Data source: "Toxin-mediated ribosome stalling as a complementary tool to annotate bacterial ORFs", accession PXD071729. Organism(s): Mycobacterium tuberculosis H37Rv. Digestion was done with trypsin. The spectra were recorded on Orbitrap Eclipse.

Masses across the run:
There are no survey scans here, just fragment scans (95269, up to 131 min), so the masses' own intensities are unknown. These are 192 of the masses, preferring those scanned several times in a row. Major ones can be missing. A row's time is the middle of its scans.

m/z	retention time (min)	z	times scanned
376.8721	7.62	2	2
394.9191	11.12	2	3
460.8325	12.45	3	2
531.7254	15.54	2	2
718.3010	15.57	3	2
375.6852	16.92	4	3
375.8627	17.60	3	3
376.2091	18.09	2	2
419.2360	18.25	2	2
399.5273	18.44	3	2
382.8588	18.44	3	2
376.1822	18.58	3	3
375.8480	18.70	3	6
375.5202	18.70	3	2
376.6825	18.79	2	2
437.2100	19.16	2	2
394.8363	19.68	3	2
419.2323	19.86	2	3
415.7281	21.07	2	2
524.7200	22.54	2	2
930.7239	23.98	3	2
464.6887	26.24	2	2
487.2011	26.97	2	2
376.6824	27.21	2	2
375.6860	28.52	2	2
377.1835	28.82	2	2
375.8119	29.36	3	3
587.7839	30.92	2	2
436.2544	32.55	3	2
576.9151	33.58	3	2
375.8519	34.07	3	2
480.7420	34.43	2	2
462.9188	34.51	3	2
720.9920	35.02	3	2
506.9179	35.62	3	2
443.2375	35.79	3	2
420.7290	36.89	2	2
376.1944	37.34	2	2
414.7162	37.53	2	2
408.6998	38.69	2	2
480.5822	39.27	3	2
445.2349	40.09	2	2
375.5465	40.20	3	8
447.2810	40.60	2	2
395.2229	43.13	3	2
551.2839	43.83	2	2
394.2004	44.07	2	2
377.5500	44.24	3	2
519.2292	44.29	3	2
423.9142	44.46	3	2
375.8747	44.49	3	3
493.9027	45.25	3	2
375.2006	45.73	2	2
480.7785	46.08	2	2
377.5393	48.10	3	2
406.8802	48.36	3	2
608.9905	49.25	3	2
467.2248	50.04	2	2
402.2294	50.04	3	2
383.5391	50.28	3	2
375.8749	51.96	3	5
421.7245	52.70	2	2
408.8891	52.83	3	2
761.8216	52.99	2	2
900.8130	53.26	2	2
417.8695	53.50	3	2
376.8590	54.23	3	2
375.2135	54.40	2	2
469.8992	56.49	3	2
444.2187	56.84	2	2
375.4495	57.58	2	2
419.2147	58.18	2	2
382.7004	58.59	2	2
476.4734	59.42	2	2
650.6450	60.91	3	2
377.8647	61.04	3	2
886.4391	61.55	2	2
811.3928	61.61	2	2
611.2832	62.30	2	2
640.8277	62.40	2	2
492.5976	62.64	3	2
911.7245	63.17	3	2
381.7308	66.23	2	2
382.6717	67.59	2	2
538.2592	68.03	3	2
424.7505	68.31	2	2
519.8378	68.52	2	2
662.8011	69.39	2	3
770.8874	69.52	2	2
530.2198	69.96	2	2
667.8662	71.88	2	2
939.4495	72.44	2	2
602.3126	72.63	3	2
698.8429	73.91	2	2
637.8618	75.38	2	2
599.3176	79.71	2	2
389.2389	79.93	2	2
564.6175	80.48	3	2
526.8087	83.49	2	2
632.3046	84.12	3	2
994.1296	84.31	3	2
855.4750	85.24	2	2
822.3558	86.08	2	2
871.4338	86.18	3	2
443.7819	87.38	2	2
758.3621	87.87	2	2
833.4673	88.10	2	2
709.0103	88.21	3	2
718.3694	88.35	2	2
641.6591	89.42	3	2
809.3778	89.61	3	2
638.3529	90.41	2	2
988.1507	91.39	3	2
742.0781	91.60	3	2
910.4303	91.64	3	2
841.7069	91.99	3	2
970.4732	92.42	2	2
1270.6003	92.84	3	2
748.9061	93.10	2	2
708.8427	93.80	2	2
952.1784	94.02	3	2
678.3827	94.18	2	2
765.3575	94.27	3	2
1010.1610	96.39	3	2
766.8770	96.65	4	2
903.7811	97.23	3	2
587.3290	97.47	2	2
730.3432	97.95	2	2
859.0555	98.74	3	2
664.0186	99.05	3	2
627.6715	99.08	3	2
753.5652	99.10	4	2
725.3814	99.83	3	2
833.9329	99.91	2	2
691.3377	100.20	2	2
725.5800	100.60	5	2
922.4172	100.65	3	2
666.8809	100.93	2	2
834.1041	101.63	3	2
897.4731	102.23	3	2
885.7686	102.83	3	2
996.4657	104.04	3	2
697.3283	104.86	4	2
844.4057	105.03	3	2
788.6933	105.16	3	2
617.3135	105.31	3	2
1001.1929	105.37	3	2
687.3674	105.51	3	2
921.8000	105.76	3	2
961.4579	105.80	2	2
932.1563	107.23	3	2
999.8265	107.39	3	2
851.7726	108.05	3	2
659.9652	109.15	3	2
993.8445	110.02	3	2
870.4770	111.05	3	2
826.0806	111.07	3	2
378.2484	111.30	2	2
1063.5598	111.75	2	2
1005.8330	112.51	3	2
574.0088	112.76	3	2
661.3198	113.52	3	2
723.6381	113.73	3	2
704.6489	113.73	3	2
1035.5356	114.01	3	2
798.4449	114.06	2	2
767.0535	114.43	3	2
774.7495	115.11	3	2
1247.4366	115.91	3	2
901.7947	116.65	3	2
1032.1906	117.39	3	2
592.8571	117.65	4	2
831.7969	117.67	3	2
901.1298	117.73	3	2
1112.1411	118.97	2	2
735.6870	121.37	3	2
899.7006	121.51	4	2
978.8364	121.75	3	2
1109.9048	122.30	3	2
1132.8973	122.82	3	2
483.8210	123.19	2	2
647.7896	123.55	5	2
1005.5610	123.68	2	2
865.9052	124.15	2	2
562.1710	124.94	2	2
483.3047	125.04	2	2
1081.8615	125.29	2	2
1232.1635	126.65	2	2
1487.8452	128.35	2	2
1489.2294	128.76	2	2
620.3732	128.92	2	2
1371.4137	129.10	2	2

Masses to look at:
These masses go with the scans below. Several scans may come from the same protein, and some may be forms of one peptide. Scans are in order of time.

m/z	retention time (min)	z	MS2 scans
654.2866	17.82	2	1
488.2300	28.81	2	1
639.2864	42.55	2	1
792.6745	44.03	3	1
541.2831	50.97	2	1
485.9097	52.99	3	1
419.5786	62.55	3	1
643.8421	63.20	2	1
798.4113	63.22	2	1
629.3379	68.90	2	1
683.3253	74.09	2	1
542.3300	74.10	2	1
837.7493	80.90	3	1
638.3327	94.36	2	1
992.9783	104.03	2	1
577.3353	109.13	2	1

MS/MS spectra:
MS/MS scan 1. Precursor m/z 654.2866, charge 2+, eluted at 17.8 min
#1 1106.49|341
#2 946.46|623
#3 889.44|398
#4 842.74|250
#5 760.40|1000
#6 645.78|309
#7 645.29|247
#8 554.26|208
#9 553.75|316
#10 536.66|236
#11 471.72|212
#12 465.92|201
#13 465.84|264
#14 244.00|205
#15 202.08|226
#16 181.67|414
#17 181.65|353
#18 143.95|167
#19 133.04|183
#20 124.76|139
Fragment assignments: 760.40 -> y7, 889.44 -> y8 +E, 946.46 -> y9 +G, 1106.49 -> y10 +C[Carbamidomethyl], 553.75 -> y10 2+, 202.08 -> b2 +SN, 645.78 -> parent-NH3 2+, 133.04 -> imm. C(cam)
Peptide call: SNC[Carbamidomethyl]GEGGEDVKR
How sure: 90%
Also possible: none close

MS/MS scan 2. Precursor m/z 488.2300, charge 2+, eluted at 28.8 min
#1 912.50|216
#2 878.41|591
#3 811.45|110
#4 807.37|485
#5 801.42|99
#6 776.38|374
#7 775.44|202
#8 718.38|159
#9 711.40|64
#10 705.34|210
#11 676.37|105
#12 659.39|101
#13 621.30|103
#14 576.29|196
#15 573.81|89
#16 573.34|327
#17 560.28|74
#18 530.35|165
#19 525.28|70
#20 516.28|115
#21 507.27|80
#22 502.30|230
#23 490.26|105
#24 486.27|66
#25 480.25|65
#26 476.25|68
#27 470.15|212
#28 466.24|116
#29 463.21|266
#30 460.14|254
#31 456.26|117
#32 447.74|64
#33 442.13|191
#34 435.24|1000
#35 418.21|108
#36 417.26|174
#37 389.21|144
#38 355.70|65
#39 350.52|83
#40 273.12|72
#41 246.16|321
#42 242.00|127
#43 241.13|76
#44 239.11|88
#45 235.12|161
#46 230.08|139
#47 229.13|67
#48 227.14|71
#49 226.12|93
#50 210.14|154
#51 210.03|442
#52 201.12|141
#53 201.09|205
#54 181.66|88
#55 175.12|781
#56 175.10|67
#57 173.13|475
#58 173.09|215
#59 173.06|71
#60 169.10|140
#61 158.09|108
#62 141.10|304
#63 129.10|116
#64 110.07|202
Fragment assignments: 175.12 -> y1 +R, 435.24 -> y3 +PY, 621.30 -> y5 +AD, 807.37 -> y7 +GE, 878.41 -> y8 +A, 169.10 -> b2 +PA, 226.12 -> b3 +G, 158.09 -> y1-NH3, 418.21 -> y3-NH3, 141.10 -> a2
Peptide call: PAGEADPYR
How sure: 99%
Also possible: none close

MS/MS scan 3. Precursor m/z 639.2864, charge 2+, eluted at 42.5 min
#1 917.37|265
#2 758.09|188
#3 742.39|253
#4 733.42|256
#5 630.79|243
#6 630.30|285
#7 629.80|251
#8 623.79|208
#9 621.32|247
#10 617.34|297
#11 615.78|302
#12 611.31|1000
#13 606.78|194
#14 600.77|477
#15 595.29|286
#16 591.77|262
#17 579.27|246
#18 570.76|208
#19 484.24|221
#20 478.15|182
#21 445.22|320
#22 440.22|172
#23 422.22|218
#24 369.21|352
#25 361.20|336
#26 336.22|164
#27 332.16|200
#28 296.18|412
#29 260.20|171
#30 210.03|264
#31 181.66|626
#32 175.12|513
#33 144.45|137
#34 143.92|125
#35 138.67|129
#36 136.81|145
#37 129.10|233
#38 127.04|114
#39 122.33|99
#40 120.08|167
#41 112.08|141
Fragment assignments: 175.12 -> y1 +R, 361.20 -> y2 +W, 917.37 -> b8, 630.79 -> parent-NH3 2+, 120.08 -> imm. F
Peptide call: FDRDPNGDWR
How sure: 60%
Also possible: none close

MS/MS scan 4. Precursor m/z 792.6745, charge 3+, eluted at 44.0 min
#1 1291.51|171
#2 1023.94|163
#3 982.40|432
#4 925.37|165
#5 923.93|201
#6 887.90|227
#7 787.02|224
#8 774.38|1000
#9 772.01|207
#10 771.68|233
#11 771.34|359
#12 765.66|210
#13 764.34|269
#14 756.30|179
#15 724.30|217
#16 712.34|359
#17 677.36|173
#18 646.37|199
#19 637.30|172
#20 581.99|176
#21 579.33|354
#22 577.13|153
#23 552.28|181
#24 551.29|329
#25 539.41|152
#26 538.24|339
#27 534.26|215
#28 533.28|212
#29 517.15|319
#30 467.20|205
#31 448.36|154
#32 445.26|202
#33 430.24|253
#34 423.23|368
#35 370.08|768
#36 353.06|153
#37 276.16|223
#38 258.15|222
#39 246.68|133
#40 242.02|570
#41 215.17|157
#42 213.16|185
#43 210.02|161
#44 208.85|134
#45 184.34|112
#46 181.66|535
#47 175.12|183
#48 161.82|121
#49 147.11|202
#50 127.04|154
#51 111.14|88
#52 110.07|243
Fragment assignments: 175.12 -> y1 +R, 756.30 -> y14 2+, 1023.94 -> y19 2+, 467.20 -> b5, 538.24 -> b6 +A, 637.30 -> b7 +V, 982.40 -> y9-CH4SO, 1291.51 -> y12-CH4SO, 724.30 -> y14-CH4SO 2+, 771.34 -> parent-CH4SO 3+, 110.07 -> imm. H
Peptide call: NSGAHAVVEGVGDHGC[Carbamidomethyl]EYM[Oxidation]TGGR
How sure: 90%
Also possible: none close

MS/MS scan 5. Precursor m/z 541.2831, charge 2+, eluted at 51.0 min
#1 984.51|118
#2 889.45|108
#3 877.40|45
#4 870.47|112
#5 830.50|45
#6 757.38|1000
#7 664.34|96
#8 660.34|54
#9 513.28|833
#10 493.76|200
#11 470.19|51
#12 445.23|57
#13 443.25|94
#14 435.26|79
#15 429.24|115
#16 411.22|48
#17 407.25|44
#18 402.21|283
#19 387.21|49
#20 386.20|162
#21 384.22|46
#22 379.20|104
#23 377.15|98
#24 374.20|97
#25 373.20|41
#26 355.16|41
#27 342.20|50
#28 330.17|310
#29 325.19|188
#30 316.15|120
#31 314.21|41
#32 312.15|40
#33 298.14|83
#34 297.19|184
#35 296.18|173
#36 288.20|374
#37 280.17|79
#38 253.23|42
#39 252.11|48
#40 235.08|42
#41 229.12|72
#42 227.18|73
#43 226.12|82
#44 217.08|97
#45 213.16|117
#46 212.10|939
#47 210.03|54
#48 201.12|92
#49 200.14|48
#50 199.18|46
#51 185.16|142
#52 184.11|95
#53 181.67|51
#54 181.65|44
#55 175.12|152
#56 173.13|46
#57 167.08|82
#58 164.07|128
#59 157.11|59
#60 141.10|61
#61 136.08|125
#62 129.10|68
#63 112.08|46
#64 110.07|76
Fragment assignments: 175.12 -> y1 +R, 288.20 -> y2 +L, 660.34 -> y5 +QED, 757.38 -> y6 +P, 379.20 -> y6 2+, 870.47 -> y7 +I, 984.51 -> y8 +N, 212.10 -> b2 +PN, 325.19 -> b3 +I, 157.11 -> y1-H2O, 386.20 -> y3-NH3, 889.45 -> b8-H2O, 184.11 -> a2, 355.16 -> int. PQE, 470.19 -> int. PQED
Peptide call: PNIPQEDLR
How sure: 99%
Also possible: none close

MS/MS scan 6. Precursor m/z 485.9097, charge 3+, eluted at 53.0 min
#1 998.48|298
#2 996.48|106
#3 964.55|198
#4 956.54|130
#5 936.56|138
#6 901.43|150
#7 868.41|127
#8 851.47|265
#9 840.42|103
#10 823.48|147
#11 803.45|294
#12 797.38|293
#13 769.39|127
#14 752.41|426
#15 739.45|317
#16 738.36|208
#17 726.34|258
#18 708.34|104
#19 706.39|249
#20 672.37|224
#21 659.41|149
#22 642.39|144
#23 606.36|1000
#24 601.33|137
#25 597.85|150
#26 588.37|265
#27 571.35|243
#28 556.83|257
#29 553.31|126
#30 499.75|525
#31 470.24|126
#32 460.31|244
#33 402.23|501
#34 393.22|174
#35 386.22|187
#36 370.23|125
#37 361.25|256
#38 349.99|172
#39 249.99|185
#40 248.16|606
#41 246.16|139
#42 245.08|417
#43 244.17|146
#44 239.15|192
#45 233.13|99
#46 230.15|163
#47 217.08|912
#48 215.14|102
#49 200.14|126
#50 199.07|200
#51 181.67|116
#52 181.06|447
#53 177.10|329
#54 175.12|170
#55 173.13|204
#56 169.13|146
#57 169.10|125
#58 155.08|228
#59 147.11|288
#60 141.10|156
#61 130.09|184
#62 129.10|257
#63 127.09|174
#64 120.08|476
Fragment assignments: 175.12 -> y1 +R, 386.22 -> y3 +PN, 738.36 -> y6 +SHQ, 901.43 -> y7 +Y, 998.48 -> y8 +P, 499.75 -> y8 2+, 177.10 -> a2, 120.08 -> imm. F
Peptide call: GFGPVPYSHQPNR
How sure: 90%
Also possible: none close
Likely co-fragmented peptide: DEVRPEAAQVLTK, charge 3, m/z 485.93; its peaks: 147.11 -> y1, 245.08 -> b2, 248.16 -> y2, 361.25 -> y3, 460.31 -> y4, 588.37 -> y5, 659.41 -> y6, 726.34 -> b6, 797.38 -> b7, 956.54 -> y9, 996.48 -> b9

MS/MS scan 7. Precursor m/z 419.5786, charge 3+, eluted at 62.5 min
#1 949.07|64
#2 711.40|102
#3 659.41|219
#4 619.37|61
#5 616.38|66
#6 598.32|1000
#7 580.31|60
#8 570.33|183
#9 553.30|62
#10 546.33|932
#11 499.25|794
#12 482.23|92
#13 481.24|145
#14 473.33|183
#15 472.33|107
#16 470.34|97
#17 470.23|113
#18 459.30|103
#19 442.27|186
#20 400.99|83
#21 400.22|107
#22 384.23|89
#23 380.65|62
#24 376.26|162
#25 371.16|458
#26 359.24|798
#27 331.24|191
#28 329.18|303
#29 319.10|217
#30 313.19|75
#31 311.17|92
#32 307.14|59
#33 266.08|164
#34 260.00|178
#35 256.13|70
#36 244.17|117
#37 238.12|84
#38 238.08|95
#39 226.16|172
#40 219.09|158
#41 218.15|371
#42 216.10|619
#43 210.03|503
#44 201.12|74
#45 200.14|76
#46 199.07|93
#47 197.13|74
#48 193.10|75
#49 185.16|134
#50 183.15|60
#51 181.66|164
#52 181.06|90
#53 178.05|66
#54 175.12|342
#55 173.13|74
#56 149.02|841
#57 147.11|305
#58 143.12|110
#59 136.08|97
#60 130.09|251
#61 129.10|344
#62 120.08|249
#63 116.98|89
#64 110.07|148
Fragment assignments: 147.11 -> y1 +K, 218.15 -> y2 +A, 331.24 -> y3 +I, 459.30 -> y4 +Q, 546.33 -> y5 +S, 659.41 -> y6 +L, 226.16 -> b2 +KP, 313.19 -> b3 +S, 384.23 -> b4 +A, 499.25 -> b5 +D, 598.32 -> b6 +V, 711.40 -> b7 +L, 129.10 -> y1-H2O, 130.09 -> y1-NH3, 200.14 -> y2-H2O, 201.12 -> y2-NH3, 442.27 -> y4-NH3, 481.24 -> b5-H2O, 482.23 -> b5-NH3, 580.31 -> b6-H2O, 570.33 -> a6, 238.12 -> int. PSA-H2O, 256.13 -> int. PSA, 311.17 -> int. LSQ-H2O, 329.18 -> int. LSQ, 371.16 -> int. PSAD, 400.22 -> int. SQIA, 470.23 -> int. PSADV
Peptide call: KPSADVLSQIAK
How sure: 99%
Also possible: none close

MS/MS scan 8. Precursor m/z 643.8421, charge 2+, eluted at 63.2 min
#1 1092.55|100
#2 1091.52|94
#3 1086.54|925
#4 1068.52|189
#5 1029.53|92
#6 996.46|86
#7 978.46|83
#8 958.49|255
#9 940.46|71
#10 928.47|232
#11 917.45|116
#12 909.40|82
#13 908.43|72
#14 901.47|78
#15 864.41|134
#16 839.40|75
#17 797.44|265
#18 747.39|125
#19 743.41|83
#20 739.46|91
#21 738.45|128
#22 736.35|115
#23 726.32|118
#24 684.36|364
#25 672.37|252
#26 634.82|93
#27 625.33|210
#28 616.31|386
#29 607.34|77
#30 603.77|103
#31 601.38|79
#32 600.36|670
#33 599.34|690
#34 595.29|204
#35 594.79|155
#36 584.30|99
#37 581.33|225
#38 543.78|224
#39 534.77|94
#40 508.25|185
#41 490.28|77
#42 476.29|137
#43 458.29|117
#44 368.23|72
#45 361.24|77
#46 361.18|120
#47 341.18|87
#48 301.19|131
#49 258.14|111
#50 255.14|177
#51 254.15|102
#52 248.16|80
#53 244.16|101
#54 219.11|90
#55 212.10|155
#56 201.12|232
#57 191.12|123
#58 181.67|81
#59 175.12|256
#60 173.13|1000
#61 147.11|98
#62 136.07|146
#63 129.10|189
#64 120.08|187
Fragment assignments: 147.11 -> y1 +K, 248.16 -> y2 +T, 361.24 -> y3 +L, 490.28 -> y4 +E, 684.36 -> y6 +GH, 797.44 -> y7 +L, 928.47 -> y8 +M, 1029.53 -> y9 +T, 1086.54 -> y10 +G, 543.78 -> y10 2+, 201.12 -> b2 +TV, 258.14 -> b3 +G, 129.10 -> y1-H2O, 1068.52 -> y10-H2O, 534.77 -> y10-H2O 2+, 584.30 -> y11-H2O 2+, 341.18 -> b4-H2O, 908.43 -> b9-H2O, 173.13 -> a2, 634.82 -> parent-H2O 2+
Peptide call: TVGTMLGHELTK
How sure: 99%
Also possible: none close

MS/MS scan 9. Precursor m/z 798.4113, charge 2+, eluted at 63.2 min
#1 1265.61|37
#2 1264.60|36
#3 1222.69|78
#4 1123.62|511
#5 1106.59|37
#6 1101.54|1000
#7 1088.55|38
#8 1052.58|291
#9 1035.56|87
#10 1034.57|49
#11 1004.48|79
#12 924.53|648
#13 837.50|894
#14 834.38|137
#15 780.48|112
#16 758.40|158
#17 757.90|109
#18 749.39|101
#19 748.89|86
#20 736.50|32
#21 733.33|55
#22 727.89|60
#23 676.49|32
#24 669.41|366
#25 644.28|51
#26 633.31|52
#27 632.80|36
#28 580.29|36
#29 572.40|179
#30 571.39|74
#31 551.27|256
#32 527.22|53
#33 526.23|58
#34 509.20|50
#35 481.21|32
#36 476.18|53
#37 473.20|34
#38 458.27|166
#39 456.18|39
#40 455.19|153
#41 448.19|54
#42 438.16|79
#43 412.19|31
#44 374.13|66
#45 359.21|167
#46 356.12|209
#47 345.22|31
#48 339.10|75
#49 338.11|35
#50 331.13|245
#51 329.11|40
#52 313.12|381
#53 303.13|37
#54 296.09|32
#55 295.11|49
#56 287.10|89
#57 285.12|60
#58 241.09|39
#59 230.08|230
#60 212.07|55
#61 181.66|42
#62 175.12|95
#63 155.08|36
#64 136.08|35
Fragment assignments: 175.12 -> y1 +R, 345.22 -> y3 +GI, 669.41 -> y7, 837.50 -> y9 +PA, 924.53 -> y10 +S, 1052.58 -> y11 +Q, 1123.62 -> y12 +A, 1222.69 -> y13 +V, 230.08 -> b2 +DN, 287.10 -> b3 +G, 374.13 -> b4 +S, 473.20 -> b5 +V, 1034.57 -> y11-H2O, 1035.56 -> y11-NH3, 1106.59 -> y12-NH3, 212.07 -> b2-H2O, 356.12 -> b4-H2O, 455.19 -> b5-H2O, 526.23 -> b6-H2O, 527.22 -> b6-NH3, 155.08 -> int. PG
Peptide call: DNGSVAQSPAPGGLGIR
How sure: 99%
Also possible: none close
Likely co-fragmented peptide: DNTYPGLTC[Carbamidomethyl]DVPSR, charge 2, m/z 797.86; its peaks: 331.13 -> b3, 359.21 -> y3, 458.27 -> y4, 733.33 -> y6, 834.38 -> y7, 1004.48 -> y9, 1101.54 -> y10, 1264.60 -> y11

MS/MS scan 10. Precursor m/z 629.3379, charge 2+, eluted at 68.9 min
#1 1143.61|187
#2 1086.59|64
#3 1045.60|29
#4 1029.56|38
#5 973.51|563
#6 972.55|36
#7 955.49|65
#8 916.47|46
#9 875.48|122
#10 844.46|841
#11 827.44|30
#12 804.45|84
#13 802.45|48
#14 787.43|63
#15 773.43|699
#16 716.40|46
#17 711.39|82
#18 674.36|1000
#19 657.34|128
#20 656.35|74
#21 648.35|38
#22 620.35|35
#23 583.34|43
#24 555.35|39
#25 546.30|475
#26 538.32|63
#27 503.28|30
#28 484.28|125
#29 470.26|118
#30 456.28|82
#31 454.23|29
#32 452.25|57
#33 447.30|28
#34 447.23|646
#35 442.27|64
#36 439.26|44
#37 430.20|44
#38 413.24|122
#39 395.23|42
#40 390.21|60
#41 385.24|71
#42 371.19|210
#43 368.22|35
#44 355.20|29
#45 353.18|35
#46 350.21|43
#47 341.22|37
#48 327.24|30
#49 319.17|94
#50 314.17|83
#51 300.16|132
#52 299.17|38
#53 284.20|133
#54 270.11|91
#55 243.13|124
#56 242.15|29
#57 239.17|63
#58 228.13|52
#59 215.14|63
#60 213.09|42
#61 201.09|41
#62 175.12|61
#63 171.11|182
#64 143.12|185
Fragment assignments: 648.35 -> y6, 804.45 -> y8 +GV, 875.48 -> y9 +A, 1045.60 -> y11 +GL, 213.09 -> b2 +DP, 270.11 -> b3 +G, 454.23 -> b5 +LA, 787.43 -> y8-NH3
Peptide call: DPGLAGVTITDAK
How sure: 90%
Also possible: none close
Likely co-fragmented peptide: LGLEAVQVGAGSR, charge 2, m/z 628.85; its peaks: 171.11 -> b2, 175.12 -> y1, 284.20 -> b3, 319.17 -> y3, 390.21 -> y4, 413.24 -> b4, 447.23 -> y5, 484.28 -> b5, 546.30 -> y6, 583.34 -> b6, 674.36 -> y7, 773.43 -> y8, 844.46 -> y9, 973.51 -> y10, 1086.59 -> y11, 1143.61 -> y12

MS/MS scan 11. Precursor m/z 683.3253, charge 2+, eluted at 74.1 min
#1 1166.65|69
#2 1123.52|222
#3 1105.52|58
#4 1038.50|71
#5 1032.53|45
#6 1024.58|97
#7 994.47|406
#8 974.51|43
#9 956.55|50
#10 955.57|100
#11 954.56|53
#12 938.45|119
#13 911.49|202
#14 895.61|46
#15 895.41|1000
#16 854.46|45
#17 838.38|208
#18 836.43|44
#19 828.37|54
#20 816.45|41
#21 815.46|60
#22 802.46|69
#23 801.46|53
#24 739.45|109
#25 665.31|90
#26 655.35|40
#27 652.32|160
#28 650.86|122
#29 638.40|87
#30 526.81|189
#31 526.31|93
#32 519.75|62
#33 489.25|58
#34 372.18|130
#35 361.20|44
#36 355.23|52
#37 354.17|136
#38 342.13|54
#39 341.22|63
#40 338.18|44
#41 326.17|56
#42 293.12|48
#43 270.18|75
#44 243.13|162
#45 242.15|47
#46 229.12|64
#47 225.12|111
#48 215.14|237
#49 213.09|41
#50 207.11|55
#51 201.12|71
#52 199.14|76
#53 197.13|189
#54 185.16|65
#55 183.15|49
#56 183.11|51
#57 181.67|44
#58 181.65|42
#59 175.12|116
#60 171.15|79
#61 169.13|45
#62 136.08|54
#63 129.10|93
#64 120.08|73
Fragment assignments: 175.12 -> y1 +R, 361.20 -> y2 +W, 489.25 -> y3 +Q, 652.32 -> y4 +Y, 838.38 -> y6 +GE, 895.41 -> y7 +G, 994.47 -> y8 +V, 1123.52 -> y9 +E, 243.13 -> b2 +EL, 372.18 -> b3 +E, 225.12 -> b2-H2O, 354.17 -> b3-H2O, 215.14 -> a2, 201.12 -> int. EV-CO, 229.12 -> int. EV, 136.08 -> imm. Y
Peptide call: ELEVGGEYQWR
How sure: 99%
Also possible: none close
Likely co-fragmented peptide: VVAALGDTPVPVAR, charge 2, m/z 682.90; its peaks: 199.14 -> b2, 270.18 -> b3, 341.22 -> b4, 638.40 -> y6, 739.45 -> y7, 911.49 -> y9, 1166.65 -> y12

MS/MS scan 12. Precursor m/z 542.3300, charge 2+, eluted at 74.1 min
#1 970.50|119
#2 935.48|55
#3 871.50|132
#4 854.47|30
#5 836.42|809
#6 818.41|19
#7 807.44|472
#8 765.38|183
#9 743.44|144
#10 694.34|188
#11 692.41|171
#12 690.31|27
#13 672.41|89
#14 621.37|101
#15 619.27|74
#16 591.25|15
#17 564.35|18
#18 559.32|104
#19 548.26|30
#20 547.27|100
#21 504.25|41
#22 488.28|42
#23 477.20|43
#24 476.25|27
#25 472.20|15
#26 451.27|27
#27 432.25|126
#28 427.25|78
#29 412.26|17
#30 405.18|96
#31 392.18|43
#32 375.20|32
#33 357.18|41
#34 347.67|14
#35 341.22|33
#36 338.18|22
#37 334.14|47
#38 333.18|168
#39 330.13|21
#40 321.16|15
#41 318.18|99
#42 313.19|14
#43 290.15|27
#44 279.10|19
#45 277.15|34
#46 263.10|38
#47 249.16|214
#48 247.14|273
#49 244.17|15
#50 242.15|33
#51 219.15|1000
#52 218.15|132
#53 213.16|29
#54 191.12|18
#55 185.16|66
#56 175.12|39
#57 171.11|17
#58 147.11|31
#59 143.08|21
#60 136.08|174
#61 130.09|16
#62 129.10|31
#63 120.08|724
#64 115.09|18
Fragment assignments: 175.12 -> y1 +R, 375.20 -> y3 +AE, 488.28 -> y4 +L, 559.32 -> y5 +A, 672.41 -> y6 +I, 743.44 -> y7 +A, 871.50 -> y8 +Q, 213.16 -> b2 +VL, 341.22 -> b3 +Q, 412.26 -> b4 +A, 854.47 -> y8-NH3, 427.25 -> y8-H2O 2+, 185.16 -> a2
Peptide call: VLQAIALAER
How sure: 90%
Also possible: none close
Likely co-fragmented peptide: FVAAFDVDAK, charge 2, m/z 541.78; its peaks: 147.11 -> y1, 218.15 -> y2, 247.14 -> b2, 318.18 -> b3, 333.18 -> y3, 432.25 -> y4, 547.27 -> y5, 694.34 -> y6, 765.38 -> y7, 836.42 -> y8, 935.48 -> y9

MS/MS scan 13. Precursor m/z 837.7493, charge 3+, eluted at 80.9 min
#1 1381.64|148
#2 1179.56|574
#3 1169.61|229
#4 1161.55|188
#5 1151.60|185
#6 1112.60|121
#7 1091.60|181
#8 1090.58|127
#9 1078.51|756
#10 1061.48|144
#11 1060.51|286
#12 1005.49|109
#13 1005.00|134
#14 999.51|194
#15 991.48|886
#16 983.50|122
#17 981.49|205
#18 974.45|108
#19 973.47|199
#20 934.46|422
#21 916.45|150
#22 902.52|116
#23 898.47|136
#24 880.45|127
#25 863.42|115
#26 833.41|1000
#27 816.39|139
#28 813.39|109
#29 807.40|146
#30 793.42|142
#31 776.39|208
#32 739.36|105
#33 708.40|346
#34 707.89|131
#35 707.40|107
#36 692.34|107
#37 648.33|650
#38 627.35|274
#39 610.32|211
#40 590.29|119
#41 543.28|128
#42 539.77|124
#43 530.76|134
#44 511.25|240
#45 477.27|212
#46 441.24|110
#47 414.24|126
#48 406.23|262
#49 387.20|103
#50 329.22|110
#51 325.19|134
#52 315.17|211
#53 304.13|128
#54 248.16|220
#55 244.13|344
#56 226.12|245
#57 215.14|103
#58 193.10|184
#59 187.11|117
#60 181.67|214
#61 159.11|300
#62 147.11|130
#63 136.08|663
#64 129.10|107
Fragment assignments: 147.11 -> y1 +K, 248.16 -> y2 +T, 406.23 -> y4 +SA, 477.27 -> y5 +A, 648.33 -> y7 +GN, 776.39 -> y8 +Q, 833.41 -> y9 +G, 934.46 -> y10 +T, 991.48 -> y11 +G, 1078.51 -> y12 +S, 539.77 -> y12 2+, 1179.56 -> y13 +T, 590.29 -> y13 2+, 807.40 -> y17 2+, 187.11 -> b2 +SV, 244.13 -> b3 +G, 414.24 -> b5 +LG, 627.35 -> b7 +NV, 898.47 -> b10 +N[Deamidated]GV, 999.51 -> b11 +T, 1112.60 -> b12 +L, 1169.61 -> b13 +G, 129.10 -> y1-H2O, 816.39 -> y9-NH3, 916.45 -> y10-H2O, 973.47 -> y11-H2O, 974.45 -> y11-NH3, 1060.51 -> y12-H2O, 1061.48 -> y12-NH3, 530.76 -> y12-H2O 2+, 1161.55 -> y13-H2O, 1381.64 -> y15-H2O, 983.50 -> y21-H2O 2+, 226.12 -> b3-H2O, 511.25 -> b6-NH3, 610.32 -> b7-NH3, 880.45 -> b10-H2O, 981.49 -> b11-H2O, 1151.60 -> b13-H2O, 159.11 -> a2, 215.14 -> int. TL, 136.08 -> imm. Y
Peptide call: SVGLGNVN[Deamidated]GVTLGYTSGTGQGNASATK
How sure: 95%
Also possible: none close

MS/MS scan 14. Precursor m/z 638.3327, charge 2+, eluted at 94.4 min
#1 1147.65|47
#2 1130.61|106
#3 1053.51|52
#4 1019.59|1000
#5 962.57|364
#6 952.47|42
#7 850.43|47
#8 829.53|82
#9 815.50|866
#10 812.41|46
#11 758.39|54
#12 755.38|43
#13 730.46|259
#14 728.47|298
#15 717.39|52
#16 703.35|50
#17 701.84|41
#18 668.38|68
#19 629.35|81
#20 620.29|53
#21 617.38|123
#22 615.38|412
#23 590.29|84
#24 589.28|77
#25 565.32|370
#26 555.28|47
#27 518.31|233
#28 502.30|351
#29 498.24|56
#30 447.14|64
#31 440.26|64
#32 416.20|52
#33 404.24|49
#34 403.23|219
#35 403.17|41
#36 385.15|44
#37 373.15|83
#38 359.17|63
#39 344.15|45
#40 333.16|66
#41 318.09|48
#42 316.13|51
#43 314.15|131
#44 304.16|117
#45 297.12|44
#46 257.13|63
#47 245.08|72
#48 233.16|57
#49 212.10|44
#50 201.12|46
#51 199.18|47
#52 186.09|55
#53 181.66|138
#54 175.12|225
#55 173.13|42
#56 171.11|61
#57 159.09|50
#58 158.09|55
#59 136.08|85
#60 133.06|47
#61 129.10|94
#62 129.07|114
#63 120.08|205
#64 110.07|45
Fragment assignments: 175.12 -> y1 +R, 518.31 -> y4 +PFV, 617.38 -> y5 +V, 730.46 -> y6 +L, 829.53 -> y7 +V, 318.09 -> b3 +DSD, 447.14 -> b4 +E, 158.09 -> y1-NH3, 120.08 -> imm. F
Peptide call: DSDEVLVPFVR
How sure: 99%
Also possible: none close
Likely co-fragmented peptide: GAQGFSLLVVER, charge 2, m/z 638.36; its peaks: 129.07 -> b2, 257.13 -> b3, 304.16 -> y2, 314.15 -> b4, 403.23 -> y3, 502.30 -> y4, 615.38 -> y5, 728.47 -> y6, 815.50 -> y7, 962.57 -> y8, 1019.59 -> y9, 1147.65 -> y10

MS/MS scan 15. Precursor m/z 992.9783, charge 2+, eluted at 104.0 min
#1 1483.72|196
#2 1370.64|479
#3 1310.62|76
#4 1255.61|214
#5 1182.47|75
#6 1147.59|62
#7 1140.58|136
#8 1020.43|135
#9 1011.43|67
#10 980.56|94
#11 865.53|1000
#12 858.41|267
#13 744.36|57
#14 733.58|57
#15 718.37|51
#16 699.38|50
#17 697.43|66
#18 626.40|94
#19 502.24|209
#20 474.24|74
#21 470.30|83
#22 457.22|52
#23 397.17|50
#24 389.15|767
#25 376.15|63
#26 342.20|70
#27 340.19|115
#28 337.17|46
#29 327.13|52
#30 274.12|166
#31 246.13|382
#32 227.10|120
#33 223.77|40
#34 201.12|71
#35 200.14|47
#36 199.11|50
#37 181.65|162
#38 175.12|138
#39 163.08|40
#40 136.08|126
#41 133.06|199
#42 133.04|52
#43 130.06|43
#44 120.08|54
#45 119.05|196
Fragment assignments: 470.30 -> y5, 626.40 -> y6 +R, 697.43 -> y7 +A, 865.53 -> y9 +PA, 980.56 -> y10 +D, 1140.58 -> y11 +C[Carbamidomethyl], 1255.61 -> y12 +D, 1370.64 -> y13 +D, 1483.72 -> y14 +L, 274.12 -> b2 +C[Carbamidomethyl]L, 389.15 -> b3 +D, 502.24 -> b4 +L, 133.04 -> a1, 246.13 -> a2, 474.24 -> a4, 342.20 -> int. LDL
Peptide call: C[Carbamidomethyl]LDLLDDC[Carbamidomethyl]DPAARPALGL
How sure: 99%
Also possible: none close

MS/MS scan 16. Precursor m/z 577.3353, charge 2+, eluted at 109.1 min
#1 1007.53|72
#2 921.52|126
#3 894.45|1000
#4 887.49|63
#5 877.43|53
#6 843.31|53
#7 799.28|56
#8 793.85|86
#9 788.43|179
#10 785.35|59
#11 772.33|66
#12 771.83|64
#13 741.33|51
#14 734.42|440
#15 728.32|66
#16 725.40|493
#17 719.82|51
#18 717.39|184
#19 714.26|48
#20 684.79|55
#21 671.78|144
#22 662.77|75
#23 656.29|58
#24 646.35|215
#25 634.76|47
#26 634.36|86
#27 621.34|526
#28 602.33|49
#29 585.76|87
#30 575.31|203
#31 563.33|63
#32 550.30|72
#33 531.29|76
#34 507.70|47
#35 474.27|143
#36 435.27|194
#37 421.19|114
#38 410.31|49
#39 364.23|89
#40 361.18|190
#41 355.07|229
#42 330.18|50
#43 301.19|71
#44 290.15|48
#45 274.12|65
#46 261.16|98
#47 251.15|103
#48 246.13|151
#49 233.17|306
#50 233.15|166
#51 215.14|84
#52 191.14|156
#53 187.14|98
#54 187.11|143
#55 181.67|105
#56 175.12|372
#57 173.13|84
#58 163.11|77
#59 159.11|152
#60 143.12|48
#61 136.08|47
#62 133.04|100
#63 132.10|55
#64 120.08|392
Fragment assignments: 132.10 -> y1 +L, 233.15 -> y2 +T, 251.15 -> b2 +LH, 364.23 -> b3 +L, 725.40 -> b6 +VDF, 921.52 -> b8 +PV, 215.14 -> y2-H2O, 120.08 -> imm. F
Peptide call: LHLVDFPVTL
How sure: 98%
Also possible: none close

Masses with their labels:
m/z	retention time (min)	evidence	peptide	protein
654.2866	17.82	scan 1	SNC[Carbamidomethyl]GEGGEDVKR	gltB
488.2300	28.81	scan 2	PAGEADPYR	rbfA
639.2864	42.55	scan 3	FDRDPNGDWR (uncertain)	gltB, if the peptide is right
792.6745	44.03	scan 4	NSGAHAVVEGVGDHGC[Carbamidomethyl]EYM[Oxidation]TGGR	gltB
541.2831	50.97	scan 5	PNIPQEDLR	espG1
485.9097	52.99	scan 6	GFGPVPYSHQPNR	Conserved protein (O06310)
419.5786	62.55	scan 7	KPSADVLSQIAK	Rv0474
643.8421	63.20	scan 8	TVGTMLGHELTK	gltB
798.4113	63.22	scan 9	DNGSVAQSPAPGGLGIR	rbfA
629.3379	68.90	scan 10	DPGLAGVTITDAK	rbfA
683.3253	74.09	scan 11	ELEVGGEYQWR	gltB
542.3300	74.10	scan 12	VLQAIALAER	gltB
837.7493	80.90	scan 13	SVGLGNVN[Deamidated]GVTLGYTSGTGQGNASATK	lpqH
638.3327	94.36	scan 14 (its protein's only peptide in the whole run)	DSDEVLVPFVR	rimM (rests on one peptide)
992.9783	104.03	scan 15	C[Carbamidomethyl]LDLLDDC[Carbamidomethyl]DPAARPALGL	Conserved protein (O06310)
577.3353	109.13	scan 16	LHLVDFPVTL	espG1

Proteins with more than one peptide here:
- Scans 1, 4, 8, 11 and 12: 5 peptides of Glutamate synthase [NADPH] large chain (gltB, P96218). These scans cover residues 803-813, 916-927, 1278-1289, 1389-1411 and 1503-1512 of its 1527 residues. Scan 3 may belong here too.
- Scans 2, 9 and 10: 3 peptides of Ribosome-binding factor A (rbfA, P9WHJ7). These scans cover residues 28-40 and 132-157 of its 183 residues.
- Scans 5 and 16: 2 peptides of ESX-1 secretion-associated protein EspG1 (espG1, P96210). These scans cover residues 33-42 and 46-54 of its 283 residues.
- Scans 6 and 15: 2 peptides of Conserved protein (Rv0360c, O06310). These scans cover residues 91-103 and 128-145 of its 145 residues.